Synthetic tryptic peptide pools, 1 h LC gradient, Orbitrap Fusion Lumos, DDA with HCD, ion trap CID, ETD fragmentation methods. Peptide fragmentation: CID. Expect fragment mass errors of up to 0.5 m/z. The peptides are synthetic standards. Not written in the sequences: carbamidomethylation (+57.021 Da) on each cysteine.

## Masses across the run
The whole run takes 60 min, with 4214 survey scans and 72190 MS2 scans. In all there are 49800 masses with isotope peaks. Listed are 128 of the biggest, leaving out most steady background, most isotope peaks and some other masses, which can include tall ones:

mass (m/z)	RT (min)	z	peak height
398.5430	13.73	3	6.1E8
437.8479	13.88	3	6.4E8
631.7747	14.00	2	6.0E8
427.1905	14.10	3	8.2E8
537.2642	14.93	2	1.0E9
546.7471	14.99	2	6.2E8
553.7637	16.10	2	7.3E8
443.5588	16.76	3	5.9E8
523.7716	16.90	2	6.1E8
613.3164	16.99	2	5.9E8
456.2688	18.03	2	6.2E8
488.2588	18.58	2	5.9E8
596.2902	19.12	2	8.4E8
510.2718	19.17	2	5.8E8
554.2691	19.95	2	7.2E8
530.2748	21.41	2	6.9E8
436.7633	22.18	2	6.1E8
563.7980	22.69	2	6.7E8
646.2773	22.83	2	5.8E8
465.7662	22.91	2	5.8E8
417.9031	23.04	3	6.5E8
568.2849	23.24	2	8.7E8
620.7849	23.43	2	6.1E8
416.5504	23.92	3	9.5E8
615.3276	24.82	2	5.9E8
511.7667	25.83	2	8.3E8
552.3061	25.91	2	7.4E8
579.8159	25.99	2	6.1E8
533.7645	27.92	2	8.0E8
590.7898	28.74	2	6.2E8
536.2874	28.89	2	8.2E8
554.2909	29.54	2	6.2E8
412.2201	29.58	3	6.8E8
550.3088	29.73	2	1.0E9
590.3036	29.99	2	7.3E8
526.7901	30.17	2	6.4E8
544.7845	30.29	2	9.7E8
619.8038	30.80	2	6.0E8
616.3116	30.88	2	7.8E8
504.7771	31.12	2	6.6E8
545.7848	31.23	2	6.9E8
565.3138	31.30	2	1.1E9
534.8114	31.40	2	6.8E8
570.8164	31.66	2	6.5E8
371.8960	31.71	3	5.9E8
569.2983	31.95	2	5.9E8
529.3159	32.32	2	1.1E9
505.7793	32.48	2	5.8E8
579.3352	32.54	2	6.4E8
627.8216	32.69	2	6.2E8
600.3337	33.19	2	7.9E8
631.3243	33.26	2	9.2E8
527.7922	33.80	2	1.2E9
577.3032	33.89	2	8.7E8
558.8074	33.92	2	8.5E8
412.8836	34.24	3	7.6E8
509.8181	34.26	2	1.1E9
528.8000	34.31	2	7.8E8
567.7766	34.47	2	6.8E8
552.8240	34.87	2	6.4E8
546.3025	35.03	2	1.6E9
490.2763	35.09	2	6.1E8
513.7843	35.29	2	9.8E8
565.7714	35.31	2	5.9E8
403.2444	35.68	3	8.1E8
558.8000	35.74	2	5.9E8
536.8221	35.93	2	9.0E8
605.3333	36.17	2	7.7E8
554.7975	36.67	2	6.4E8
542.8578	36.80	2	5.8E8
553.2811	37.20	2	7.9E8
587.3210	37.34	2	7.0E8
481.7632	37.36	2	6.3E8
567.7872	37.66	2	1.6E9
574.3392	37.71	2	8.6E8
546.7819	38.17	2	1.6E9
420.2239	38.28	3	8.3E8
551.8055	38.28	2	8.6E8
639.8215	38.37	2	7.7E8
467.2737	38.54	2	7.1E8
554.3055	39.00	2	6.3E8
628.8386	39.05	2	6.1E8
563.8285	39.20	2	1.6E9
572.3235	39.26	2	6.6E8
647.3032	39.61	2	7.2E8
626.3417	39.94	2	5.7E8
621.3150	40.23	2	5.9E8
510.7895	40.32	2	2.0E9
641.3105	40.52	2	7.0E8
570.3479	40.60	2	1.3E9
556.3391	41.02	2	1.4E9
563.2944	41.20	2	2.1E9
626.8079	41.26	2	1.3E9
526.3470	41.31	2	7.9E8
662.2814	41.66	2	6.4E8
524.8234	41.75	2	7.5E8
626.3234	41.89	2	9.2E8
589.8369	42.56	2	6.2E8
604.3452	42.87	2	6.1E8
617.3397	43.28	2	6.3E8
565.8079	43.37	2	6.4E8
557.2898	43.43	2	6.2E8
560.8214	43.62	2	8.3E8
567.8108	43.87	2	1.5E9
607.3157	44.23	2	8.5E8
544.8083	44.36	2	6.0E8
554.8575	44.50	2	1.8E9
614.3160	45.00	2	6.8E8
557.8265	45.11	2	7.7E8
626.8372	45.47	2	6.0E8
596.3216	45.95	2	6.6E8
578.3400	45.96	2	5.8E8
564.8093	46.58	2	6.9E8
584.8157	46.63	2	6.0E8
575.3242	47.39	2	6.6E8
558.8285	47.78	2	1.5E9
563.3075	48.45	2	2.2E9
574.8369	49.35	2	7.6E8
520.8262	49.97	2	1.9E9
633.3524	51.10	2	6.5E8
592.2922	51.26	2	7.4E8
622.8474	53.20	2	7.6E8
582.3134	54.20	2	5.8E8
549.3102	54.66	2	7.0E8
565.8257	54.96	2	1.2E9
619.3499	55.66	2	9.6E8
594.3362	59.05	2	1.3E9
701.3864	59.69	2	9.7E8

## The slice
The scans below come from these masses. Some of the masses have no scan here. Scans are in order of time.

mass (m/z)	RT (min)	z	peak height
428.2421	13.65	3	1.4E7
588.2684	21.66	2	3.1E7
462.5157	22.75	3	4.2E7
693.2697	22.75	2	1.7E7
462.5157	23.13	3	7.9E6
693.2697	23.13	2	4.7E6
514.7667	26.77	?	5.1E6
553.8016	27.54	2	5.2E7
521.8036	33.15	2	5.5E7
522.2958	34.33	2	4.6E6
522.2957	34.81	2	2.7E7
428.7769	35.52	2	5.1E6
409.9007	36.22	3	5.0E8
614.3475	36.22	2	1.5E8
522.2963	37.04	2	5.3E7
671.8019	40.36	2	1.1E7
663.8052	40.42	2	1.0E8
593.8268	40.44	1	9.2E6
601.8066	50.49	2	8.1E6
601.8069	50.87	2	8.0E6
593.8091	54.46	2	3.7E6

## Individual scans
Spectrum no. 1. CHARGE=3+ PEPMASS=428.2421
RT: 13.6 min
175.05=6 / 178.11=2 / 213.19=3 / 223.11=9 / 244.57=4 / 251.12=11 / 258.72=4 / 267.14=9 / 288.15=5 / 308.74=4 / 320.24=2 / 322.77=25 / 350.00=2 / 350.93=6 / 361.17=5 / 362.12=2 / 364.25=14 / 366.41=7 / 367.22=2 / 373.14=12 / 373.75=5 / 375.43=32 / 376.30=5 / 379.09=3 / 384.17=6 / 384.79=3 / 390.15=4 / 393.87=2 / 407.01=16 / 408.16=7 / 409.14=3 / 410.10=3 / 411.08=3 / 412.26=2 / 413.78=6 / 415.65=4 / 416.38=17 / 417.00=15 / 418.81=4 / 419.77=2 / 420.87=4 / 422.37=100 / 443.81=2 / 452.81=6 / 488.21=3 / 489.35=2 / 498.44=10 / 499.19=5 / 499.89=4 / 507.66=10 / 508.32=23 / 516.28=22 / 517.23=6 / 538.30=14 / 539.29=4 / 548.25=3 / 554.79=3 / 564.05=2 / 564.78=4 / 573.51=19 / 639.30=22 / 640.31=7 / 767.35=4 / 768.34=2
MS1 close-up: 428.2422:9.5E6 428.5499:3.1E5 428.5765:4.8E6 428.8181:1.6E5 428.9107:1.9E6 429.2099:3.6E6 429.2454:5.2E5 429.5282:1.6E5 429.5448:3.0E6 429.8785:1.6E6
Match: HIQHQTIHIR
Reliability: 99%
Identified fragments: y1 175.05, a2 223.11, b2 251.12, y2 288.15, y5(2+) 320.24, b5(2+) 322.77, b3-H2O 361.17, b6(2+) 373.14, y6-H2O(2+) 375.43, b3 379.09, y6(2+) 384.17, precursor-H2O(3+) 422.37, y7(2+) 452.81, b8(2+) 498.44, b4 516.28, b4+i 517.23, y4 538.30, y4+i 539.29, b9(2+) 554.79, y9(2+) 573.51, y5 639.30, y5+i 640.31, y6 767.35, y6+i 768.34

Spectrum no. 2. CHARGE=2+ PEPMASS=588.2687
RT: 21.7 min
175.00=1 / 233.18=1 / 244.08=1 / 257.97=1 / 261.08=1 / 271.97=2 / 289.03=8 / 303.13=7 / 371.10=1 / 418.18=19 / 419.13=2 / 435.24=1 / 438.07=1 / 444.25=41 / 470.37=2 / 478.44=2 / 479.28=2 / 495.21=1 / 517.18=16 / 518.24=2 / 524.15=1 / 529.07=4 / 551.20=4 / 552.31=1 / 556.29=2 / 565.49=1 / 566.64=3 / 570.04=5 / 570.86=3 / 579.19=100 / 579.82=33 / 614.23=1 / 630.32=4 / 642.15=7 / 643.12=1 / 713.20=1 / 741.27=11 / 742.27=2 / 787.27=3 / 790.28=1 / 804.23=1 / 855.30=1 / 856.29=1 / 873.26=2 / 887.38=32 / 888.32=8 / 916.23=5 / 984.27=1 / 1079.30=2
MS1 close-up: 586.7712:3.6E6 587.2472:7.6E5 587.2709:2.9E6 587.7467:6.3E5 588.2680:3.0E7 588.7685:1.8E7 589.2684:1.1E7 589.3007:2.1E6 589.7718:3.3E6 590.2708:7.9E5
Match: QCPCLVDGAR
Reliability: 99%
Identified fragments: b2-NH3 271.97, b2 289.03, y3 303.13, y4 418.18, y4+i 419.13, y8(2+) 444.25, y5 517.18, y5+i 518.24, b4-NH3 529.07, precursor-H2O(2+) 579.19, y6 630.32, b5-NH3 642.15, b5-NH3+i 643.12, b6-NH3 741.27, b6-NH3+i 742.27, y8 887.38, y8+i 888.32

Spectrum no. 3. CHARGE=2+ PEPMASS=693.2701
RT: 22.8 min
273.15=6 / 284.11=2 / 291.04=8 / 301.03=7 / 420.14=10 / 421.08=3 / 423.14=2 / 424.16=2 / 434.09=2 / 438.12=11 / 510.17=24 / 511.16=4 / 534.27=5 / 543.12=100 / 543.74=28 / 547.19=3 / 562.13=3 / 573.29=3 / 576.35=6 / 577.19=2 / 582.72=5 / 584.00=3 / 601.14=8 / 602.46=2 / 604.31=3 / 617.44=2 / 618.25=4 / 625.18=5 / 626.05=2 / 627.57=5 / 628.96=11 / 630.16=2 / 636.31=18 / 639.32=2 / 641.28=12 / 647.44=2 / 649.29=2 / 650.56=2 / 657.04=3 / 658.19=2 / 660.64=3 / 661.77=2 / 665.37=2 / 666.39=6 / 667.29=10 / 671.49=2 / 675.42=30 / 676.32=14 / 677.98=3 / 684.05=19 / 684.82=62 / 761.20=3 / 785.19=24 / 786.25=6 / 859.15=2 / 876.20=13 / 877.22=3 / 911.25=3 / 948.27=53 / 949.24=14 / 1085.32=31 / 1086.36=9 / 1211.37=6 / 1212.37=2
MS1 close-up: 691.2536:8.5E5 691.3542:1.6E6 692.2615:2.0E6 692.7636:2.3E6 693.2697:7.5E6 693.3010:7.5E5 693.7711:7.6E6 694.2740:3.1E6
Match: NWHYCDGYDR
Reliability: 99%
Identified fragments: b2-NH3 284.11, b2 301.03, b3-H2O 420.14, b3 438.12, y4 510.17, y4+i 511.16, y8(2+) 543.12, a4 573.29, b4 601.14, y5 625.18, y5+i 626.05, y9(2+) 636.31, precursor-H2O(2+) 684.05, b5 761.20, y6 785.19, y6+i 786.25, b6-NH3 859.15, b6 876.20, b6+i 877.22, y7 948.27, y7+i 949.24, y8 1085.32, y8+i 1086.36, b9 1211.37, b9+i 1212.37

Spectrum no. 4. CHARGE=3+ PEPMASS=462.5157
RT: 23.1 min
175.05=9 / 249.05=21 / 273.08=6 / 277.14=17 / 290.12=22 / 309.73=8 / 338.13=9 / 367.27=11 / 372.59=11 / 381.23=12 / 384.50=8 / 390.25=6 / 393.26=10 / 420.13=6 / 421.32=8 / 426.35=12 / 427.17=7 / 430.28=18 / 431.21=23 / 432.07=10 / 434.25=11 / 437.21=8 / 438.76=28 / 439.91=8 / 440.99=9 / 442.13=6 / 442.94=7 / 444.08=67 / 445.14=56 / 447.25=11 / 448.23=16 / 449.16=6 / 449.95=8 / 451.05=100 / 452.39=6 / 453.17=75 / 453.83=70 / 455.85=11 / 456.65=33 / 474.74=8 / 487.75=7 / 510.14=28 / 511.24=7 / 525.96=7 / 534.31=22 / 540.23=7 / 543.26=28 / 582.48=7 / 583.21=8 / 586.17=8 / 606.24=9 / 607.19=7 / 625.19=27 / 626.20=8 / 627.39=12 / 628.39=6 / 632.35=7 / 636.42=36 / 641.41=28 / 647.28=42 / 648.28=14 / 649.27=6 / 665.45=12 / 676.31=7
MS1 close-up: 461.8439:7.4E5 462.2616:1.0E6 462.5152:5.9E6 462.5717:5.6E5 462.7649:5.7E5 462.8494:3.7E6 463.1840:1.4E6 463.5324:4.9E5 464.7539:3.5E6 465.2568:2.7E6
Same neutral mass as scan 3, at another charge and at about the same time. Recurring here: that scan's y4, y5, y8(2+) and y9(2+).
Match: NWHYCDGYDR
Reliability: 99%
Identified fragments: y1 175.05, y2 290.12, b5(2+) 381.23, y6(2+) 393.26, b3-H2O 420.13, b6(2+) 438.76, y3 453.17, precursor-H2O(3+) 456.65, y7(2+) 474.74, y4 510.14, y4+i 511.24, y8(2+) 543.26, b4-H2O 583.21, b9(2+) 606.24, y5 625.19, y5+i 626.20, y9(2+) 636.42

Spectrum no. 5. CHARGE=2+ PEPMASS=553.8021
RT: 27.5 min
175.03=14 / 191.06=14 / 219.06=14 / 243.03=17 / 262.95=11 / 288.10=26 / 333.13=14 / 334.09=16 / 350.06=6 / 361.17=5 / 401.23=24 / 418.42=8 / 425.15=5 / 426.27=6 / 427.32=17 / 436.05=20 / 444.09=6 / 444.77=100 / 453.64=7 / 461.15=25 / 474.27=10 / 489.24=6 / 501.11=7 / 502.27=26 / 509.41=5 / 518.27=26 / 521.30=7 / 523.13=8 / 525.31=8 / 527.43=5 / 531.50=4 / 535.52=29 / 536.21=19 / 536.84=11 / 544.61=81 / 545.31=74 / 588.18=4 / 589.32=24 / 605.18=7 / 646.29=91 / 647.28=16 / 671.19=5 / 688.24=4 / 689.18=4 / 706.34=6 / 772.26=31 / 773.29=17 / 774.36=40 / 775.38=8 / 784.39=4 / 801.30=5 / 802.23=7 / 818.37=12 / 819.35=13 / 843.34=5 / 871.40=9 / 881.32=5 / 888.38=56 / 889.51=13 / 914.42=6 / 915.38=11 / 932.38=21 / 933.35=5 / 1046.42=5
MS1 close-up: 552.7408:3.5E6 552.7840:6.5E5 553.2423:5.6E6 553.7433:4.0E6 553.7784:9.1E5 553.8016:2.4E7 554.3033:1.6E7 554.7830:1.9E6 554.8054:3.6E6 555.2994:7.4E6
Match: AFNQGSTLIR
Reliability: 99%
Identified fragments: y1 175.03, a2 191.06, b2 219.06, y2 288.10, b3 333.13, y3 401.23, b4-NH3 444.09, y8(2+) 444.77, b4 461.15, b5-NH3 501.11, y4 502.27, y9(2+) or b5 518.27, precursor-H2O(2+) 544.61, b6-NH3 588.18, y5 589.32, b6 605.18, y6 646.29, y6+i 647.28, b7-H2O 688.24, b7-NH3 689.18, b7 706.34, y7 774.36, y7+i 775.38, b8-H2O 801.30, b8-NH3 802.23, b8 819.35, y8-NH3 871.40, y8 888.38, y8+i 889.51, b9-H2O 914.42, b9-NH3 915.38, b9 932.38, b9+i 933.35

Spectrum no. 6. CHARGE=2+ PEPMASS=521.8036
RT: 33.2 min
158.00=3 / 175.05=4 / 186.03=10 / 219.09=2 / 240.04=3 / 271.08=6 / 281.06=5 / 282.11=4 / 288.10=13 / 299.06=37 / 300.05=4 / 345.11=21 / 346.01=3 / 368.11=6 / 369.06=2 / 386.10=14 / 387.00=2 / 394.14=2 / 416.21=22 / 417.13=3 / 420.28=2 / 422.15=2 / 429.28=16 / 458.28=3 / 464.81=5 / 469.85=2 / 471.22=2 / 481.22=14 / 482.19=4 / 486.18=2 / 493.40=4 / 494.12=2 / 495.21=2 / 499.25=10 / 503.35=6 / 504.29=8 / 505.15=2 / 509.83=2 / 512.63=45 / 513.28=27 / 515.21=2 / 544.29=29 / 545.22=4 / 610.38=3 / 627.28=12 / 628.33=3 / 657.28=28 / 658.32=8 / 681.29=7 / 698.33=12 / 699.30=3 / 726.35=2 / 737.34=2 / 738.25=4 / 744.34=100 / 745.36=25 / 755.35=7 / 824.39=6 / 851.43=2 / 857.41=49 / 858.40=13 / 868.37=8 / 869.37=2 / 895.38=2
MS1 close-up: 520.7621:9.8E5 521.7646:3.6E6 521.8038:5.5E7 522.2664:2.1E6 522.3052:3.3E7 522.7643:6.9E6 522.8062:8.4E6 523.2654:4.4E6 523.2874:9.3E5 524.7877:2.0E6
Match: NALSLQAGLR
Reliability: 99%
Identified fragments: y1 175.05, b2 186.03, b3-H2O 281.06, y2 288.10, b3 299.06, y3 345.11, b4-H2O 368.11, b4 386.10, b4+i 387.00, y4 416.21, y4+i 417.13, y8(2+) 429.28, y9(2+) 464.81, b5-H2O 481.22, b5 499.25, precursor-H2O(2+) 512.63, y5 544.29, y5+i 545.22, b6 627.28, b6+i 628.33, y6 657.28, y6+i 658.32, b7-NH3 681.29, b7 698.33, b7+i 699.30, y7-H2O 726.35, b8-H2O 737.34, b8-NH3 738.25, y7 744.34, y7+i 745.36, b8 755.35, y8 857.41, y8+i 858.40, b9 868.37, b9+i 869.37

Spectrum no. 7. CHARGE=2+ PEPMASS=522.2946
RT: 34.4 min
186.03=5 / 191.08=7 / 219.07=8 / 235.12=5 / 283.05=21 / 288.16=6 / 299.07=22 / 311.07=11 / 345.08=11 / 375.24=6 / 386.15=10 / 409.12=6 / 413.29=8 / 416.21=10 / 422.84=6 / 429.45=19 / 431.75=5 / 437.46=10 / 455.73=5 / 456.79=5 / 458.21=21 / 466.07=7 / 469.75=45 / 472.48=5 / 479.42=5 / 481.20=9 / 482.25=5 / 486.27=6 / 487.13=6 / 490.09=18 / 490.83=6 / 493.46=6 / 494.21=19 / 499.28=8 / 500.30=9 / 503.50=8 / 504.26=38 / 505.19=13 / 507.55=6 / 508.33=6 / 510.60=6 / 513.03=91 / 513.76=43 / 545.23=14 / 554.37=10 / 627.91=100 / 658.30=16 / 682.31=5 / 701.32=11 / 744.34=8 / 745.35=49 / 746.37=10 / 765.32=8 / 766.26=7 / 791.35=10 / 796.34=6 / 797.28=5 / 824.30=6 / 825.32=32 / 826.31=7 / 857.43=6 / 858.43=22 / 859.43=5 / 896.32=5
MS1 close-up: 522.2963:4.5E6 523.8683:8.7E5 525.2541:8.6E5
Relative to scan 6, this peptide measures about 0.98 Da heavier. Shared peaks include scan 6's b2, b3, b4, b5, y2, y3 and y4.
Match: NALSLQ[Deamidated]AGLR
Reliability: 99%
Identified fragments: b2 186.03, y2 288.16, b3 299.07, y3 345.08, b4 386.15, y4 416.21, b5-H2O 481.20, b5 499.28, precursor-H2O(2+) 513.03, y5 545.23, y6 658.30, b7-NH3 682.31, y7 745.35, y7+i 746.37, y8 858.43, y8+i 859.43

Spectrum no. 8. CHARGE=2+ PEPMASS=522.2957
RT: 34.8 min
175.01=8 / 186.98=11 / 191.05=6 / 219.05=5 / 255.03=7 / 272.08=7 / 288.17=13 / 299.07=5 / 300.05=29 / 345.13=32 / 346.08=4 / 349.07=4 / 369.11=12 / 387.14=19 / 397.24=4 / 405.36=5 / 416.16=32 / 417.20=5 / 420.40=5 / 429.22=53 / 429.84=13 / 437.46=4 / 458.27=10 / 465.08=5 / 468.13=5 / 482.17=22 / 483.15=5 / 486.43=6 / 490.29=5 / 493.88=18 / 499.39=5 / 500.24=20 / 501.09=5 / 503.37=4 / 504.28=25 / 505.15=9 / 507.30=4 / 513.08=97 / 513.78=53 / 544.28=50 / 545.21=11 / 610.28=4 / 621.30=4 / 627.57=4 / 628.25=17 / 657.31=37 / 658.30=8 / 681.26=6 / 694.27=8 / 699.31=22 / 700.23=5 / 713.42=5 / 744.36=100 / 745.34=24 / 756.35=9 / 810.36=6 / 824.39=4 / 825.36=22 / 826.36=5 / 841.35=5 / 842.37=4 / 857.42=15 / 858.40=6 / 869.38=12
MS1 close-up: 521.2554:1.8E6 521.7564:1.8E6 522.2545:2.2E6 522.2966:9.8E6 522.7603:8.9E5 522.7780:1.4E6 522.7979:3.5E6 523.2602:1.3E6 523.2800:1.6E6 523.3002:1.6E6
Same precursor as scan 7 and at about the same time. A modification may sit on another residue here, which would move the fragments between the two sites. The peaks in common include scan 7's y2, y3 and y4.
Match: N[Deamidated]ALSLQAGLR
Reliability: 98%
Identified fragments: y1 175.01, b2 186.98, a3 272.08, y2 288.17, b3 300.05, y3 345.13, b4-H2O 369.11, b4 387.14, y4 416.16, y4+i 417.20, y8(2+) 429.22, b5-H2O 482.17, b5 500.24, b5+i 501.09, precursor-H2O(2+) 513.08, y5 544.28, y5+i 545.21, b6-H2O 610.28, b6 628.25, y6 657.31, y6+i 658.30, b7-H2O 681.26, b7 699.31, b7+i 700.23, y7 744.36, y7+i 745.34, b8 756.35, y8 857.42, y8+i 858.40, b9 869.38

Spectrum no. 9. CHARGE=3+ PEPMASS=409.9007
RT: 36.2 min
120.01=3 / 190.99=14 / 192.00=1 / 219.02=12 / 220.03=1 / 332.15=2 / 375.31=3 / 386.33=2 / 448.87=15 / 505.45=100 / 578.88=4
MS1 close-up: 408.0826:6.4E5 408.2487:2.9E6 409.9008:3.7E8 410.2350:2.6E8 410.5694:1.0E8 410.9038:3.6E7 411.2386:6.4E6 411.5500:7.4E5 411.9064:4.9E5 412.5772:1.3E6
Match: AFIFPSYVRK
Reliability: 90%
Identified fragments: F immonium 120.01, a2 190.99, b2 219.02, b3 332.15, y6(2+) 375.31, y7(2+) 448.87, y8(2+) 505.45, y9(2+) 578.88

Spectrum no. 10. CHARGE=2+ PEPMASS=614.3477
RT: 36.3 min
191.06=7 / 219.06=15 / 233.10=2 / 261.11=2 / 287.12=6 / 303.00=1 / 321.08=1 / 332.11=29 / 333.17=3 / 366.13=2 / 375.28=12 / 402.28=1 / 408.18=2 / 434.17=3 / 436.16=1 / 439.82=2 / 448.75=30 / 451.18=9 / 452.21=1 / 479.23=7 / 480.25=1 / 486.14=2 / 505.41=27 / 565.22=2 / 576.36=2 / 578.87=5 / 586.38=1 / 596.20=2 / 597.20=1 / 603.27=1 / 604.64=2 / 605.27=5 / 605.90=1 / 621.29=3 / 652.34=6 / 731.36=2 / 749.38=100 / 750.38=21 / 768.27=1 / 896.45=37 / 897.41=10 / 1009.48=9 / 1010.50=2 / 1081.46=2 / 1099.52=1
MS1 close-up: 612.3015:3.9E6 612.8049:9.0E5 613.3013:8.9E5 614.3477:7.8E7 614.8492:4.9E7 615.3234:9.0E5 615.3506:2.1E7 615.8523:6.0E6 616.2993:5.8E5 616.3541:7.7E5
Same neutral mass as scan 9, in a different charge state and at about the same time. The peaks in common include that scan's b2, b3, y6(2+), y7(2+), y8(2+) and y9(2+).
Match: AFIFPSYVRK
Reliability: 99%
Identified fragments: a2 191.06, b2 219.06, b3 332.11, y6-H2O(2+) 366.13, y6(2+) 375.28, y3 402.28, y7(2+) 448.75, a4 451.18, b4 479.23, b4+i 480.25, y8(2+) 505.41, y4 565.22, y9(2+) 578.87, precursor-H2O(2+) 605.27, y5 652.34, y6 749.38, y6+i 750.38, y7 896.45, y7+i 897.41, y8 1009.48, y8+i 1010.50, b9 1081.46

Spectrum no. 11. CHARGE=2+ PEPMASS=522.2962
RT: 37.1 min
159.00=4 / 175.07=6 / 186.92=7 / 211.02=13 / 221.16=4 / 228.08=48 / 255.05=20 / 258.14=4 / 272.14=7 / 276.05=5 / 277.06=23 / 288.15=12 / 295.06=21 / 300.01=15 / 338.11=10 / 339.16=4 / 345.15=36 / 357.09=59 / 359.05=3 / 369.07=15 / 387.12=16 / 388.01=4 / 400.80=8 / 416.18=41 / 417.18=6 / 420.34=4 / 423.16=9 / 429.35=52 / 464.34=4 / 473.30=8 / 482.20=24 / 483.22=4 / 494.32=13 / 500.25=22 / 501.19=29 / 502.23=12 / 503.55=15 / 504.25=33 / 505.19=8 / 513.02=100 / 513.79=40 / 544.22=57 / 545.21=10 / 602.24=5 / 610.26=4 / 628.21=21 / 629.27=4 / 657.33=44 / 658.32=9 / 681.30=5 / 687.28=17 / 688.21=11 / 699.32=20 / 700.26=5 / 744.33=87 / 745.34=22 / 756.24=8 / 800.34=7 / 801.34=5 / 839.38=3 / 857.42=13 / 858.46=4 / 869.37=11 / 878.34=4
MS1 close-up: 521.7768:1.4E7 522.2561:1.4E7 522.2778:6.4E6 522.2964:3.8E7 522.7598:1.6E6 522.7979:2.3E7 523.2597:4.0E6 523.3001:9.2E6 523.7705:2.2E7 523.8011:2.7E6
The same precursor as scan 8, but 2 min later. Shared peaks include scan 8's y2, y3, y4, y5, y6, y7, y8 and y8(2+).
Match: N[Deamidated]ALSLQAGLR
Reliability: 99%
Identified fragments: a2 159.00, y1 175.07, b2 186.92, a3 272.14, y2 288.15, b3 300.01, y3 345.15, a4 359.05, b4-H2O 369.07, b4 387.12, b4+i 388.01, y4 416.18, y4+i 417.18, y8(2+) 429.35, b5-H2O 482.20, b5 500.25, precursor-H2O(2+) 513.02, y5 544.22, y5+i 545.21, b6-H2O 610.26, b6 628.21, b6+i 629.27, y6 657.33, y6+i 658.32, b7-H2O 681.30, b7 699.32, b7+i 700.26, y7 744.33, y7+i 745.34, b8 756.24, y8-H2O 839.38, y8 857.42, y8+i 858.46, b9 869.37

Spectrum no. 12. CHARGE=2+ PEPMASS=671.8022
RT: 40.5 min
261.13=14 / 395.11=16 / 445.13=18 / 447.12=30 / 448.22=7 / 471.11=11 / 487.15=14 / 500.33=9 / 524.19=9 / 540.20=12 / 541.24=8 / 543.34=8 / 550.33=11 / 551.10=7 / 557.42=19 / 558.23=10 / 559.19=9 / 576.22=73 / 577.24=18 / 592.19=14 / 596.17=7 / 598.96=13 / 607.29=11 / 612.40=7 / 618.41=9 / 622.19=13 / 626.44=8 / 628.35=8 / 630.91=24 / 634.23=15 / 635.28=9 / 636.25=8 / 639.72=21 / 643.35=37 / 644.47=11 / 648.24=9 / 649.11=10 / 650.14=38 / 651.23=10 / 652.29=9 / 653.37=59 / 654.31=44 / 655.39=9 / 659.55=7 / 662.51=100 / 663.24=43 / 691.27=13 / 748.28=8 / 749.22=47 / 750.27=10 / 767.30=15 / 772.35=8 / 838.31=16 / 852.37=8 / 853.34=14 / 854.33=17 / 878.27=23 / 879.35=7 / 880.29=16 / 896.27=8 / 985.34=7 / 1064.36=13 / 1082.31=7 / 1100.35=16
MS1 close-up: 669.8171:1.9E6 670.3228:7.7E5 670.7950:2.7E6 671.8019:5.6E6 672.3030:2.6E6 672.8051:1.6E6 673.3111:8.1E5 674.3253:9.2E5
Match: ELDM[Oxidation]YVEWNK
Reliability: 99%
Identified fragments: y2 261.13, y3 447.12, y3+i 448.22, b4-H2O 487.15, y4 576.22, y4+i 577.24, y9(2+) 607.29, b5-H2O 650.14, b5-H2O+i 651.23, precursor-H2O(2+) 662.51, b6-H2O 749.22, b6-H2O+i 750.27, b6 767.30, y6 838.31, b7-H2O 878.27, b7-H2O+i 879.35, b7 896.27, y7 985.34, b8-H2O 1064.36, y8 1100.35

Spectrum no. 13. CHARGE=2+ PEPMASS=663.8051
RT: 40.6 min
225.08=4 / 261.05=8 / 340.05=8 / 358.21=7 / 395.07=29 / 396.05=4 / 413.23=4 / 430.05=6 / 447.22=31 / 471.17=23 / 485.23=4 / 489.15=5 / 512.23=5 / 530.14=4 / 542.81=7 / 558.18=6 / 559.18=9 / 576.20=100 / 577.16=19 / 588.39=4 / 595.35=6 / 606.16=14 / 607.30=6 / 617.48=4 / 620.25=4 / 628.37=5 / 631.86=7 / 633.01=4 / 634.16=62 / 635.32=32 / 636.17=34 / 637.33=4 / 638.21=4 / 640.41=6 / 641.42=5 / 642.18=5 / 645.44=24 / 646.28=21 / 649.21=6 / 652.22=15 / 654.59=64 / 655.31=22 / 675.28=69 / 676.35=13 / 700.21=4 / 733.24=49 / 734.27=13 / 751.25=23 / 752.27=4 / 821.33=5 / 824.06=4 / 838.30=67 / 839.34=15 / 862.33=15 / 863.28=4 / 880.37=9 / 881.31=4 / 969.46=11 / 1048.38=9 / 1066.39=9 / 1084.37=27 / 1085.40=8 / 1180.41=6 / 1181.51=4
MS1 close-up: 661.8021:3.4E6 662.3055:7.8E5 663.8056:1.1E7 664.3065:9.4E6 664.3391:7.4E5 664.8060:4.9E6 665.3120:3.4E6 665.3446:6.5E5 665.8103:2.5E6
Compared with scan 12, this peptide measures about 15.99 Da lighter. Recurring here: scan 12's y2, y3, y4 and y6. Moved by the same mass: that scan's b6 to 751.25, b7 to 880.37, y7 to 969.46, y8 to 1084.37.
Match: ELDMYVEWNK
Reliability: 99%
Identified fragments: b2-H2O 225.08, y2 261.05, b3-H2O 340.05, b3 358.21, y3-NH3 430.05, y3 447.22, b4-H2O 471.17, y7(2+) 485.23, b4 489.15, y8(2+) 542.81, y4-H2O 558.18, y4-NH3 559.18, y4 576.20, y4+i 577.16, b5-H2O 634.16, b5-H2O+i 635.32, b5 652.22, precursor-H2O(2+) 654.59, y5 675.28, y5+i 676.35, b6-H2O 733.24, b6-H2O+i 734.27, b6 751.25, b6+i 752.27, y6-NH3 821.33, y6 838.30, y6+i 839.34, b7-H2O 862.33, b7-H2O+i 863.28, b7 880.37, b7+i 881.31, y7 969.46, b8-H2O 1048.38, b8 1066.39, y8 1084.37, y8+i 1085.40, b9 1180.41, b9+i 1181.51

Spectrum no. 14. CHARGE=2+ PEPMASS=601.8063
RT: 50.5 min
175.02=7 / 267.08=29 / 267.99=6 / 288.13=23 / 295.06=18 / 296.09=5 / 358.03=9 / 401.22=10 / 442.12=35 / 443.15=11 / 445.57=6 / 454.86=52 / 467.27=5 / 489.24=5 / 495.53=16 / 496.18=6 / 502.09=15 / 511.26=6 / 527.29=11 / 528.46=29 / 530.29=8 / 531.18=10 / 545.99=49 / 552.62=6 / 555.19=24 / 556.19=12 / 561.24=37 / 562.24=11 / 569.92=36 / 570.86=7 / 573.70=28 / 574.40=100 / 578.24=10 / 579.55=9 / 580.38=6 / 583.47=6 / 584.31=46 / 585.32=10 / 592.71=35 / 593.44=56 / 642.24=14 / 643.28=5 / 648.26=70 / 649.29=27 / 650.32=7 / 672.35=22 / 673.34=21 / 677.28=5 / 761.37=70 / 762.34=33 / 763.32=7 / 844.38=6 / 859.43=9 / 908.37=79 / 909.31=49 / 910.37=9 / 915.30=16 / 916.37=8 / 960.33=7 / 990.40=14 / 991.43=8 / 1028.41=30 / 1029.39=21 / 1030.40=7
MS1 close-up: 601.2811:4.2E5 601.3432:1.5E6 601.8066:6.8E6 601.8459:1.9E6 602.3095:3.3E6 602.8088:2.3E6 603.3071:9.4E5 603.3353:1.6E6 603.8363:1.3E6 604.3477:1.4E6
Match: FFM[Oxidation]LSCLIR
Reliability: 99%
Identified fragments: y1 175.02, a2 267.08, y2 288.13, b2 295.06, y3 401.22, b3 442.12, b3+i 443.15, y7(2+) 454.86, y8(2+) 528.46, b4 555.19, b4+i 556.19, y4 561.24, y4+i 562.24, precursor-H2O(2+) 592.71, b5 642.24, b5+i 643.28, y5 648.26, y5+i 649.29, y6 761.37, y6+i 762.34, y7 908.37, y7+i 909.31, b7 915.30, b7+i 916.37, b8 1028.41, b8+i 1029.39

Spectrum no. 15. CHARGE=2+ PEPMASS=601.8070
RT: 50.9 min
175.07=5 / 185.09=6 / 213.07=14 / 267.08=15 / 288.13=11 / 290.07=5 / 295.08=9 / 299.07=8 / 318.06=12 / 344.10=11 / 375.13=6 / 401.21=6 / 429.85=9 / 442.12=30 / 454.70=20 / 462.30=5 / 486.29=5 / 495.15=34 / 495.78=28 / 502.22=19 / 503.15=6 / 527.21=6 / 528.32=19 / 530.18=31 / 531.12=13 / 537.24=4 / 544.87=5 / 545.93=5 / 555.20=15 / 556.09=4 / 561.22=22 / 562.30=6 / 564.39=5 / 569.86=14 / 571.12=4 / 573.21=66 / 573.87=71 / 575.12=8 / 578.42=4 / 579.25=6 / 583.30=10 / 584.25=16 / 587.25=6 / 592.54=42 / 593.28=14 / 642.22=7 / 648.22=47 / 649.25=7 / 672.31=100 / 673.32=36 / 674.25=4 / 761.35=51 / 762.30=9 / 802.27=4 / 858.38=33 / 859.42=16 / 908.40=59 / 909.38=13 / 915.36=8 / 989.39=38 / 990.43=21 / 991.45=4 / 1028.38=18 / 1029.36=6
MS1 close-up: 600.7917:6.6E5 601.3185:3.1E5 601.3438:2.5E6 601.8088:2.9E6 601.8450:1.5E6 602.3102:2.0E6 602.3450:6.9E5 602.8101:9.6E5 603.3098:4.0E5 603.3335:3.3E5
The same precursor as scan 14 and at about the same time. Shared peaks include scan 14's y2, y3, y4, y5, y6, y7, y7(2+) and y8(2+).
Match: FFM[Oxidation]LSCLIR
Reliability: 99%
Identified fragments: y1 175.07, a2 267.08, y2 288.13, b2 295.08, y3 401.21, b3 442.12, y7(2+) 454.70, a4 527.21, y8(2+) 528.32, b4-H2O 537.24, b4 555.20, b4+i 556.09, y4 561.22, y4+i 562.30, precursor-H2O(2+) 592.54, b5 642.22, y5 648.22, y5+i 649.25, y6 761.35, y6+i 762.30, b6 802.27, y7 908.40, y7+i 909.38, b7 915.36, b8 1028.38, b8+i 1029.36

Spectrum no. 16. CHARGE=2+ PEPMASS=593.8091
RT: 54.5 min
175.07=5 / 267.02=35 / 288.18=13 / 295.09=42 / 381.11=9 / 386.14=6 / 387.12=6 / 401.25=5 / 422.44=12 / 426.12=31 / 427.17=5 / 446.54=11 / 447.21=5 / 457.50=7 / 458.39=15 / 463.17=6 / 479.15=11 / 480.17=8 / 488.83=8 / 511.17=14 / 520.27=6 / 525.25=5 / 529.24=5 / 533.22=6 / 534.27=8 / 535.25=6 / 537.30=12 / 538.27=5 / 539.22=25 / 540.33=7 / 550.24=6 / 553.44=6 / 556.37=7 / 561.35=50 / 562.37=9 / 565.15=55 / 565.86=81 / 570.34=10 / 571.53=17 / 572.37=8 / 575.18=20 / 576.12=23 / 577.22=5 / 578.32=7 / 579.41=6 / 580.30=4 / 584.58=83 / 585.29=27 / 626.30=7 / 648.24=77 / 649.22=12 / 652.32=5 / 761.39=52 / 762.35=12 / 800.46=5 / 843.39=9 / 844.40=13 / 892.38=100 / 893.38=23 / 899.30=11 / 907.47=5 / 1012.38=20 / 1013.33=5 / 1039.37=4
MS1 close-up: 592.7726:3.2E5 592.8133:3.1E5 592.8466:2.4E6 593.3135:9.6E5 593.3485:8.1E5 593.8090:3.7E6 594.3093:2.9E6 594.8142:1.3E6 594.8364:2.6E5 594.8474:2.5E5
Against scan 14, the neutral mass is about 15.99 Da lighter. The peaks in common include that scan's b2, y1, y2, y3, y4, y5 and y6. Shifted by that mass: scan 14's b3 to 426.12, b4 to 539.22, b5 to 626.30, b7 to 899.30, b8 to 1012.38.
Match: FFMLSCLIR
Reliability: 99%
Identified fragments: y1 175.07, a2 267.02, y2 288.18, b2 295.09, y6(2+) 381.11, y3 401.25, b3 426.12, b3+i 427.17, y8(2+) 520.27, b4 539.22, b4+i 540.33, y4 561.35, y4+i 562.37, precursor-H2O(2+) 584.58, b5 626.30, y5 648.24, y5+i 649.22, y6 761.39, y6+i 762.35, y7 892.38, y7+i 893.38, b7 899.30, b8 1012.38, b8+i 1013.33

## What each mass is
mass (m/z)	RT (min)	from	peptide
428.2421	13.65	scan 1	HIQHQTIHIR
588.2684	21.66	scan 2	QCPCLVDGAR
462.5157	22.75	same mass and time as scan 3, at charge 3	NWHYCDGYDR
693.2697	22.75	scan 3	NWHYCDGYDR
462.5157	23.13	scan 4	NWHYCDGYDR
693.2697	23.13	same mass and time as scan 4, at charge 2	NWHYCDGYDR
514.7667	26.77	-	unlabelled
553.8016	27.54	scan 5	AFNQGSTLIR
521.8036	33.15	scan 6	NALSLQAGLR
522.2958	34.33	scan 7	NALSLQ[Deamidated]AGLR
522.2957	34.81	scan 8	N[Deamidated]ALSLQAGLR
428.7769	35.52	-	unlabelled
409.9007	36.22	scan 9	AFIFPSYVRK
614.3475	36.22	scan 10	AFIFPSYVRK
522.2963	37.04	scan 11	N[Deamidated]ALSLQAGLR
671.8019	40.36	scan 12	ELDM[Oxidation]YVEWNK
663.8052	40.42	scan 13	ELDMYVEWNK
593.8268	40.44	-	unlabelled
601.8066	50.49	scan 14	FFM[Oxidation]LSCLIR
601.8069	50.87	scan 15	FFM[Oxidation]LSCLIR
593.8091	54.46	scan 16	FFMLSCLIR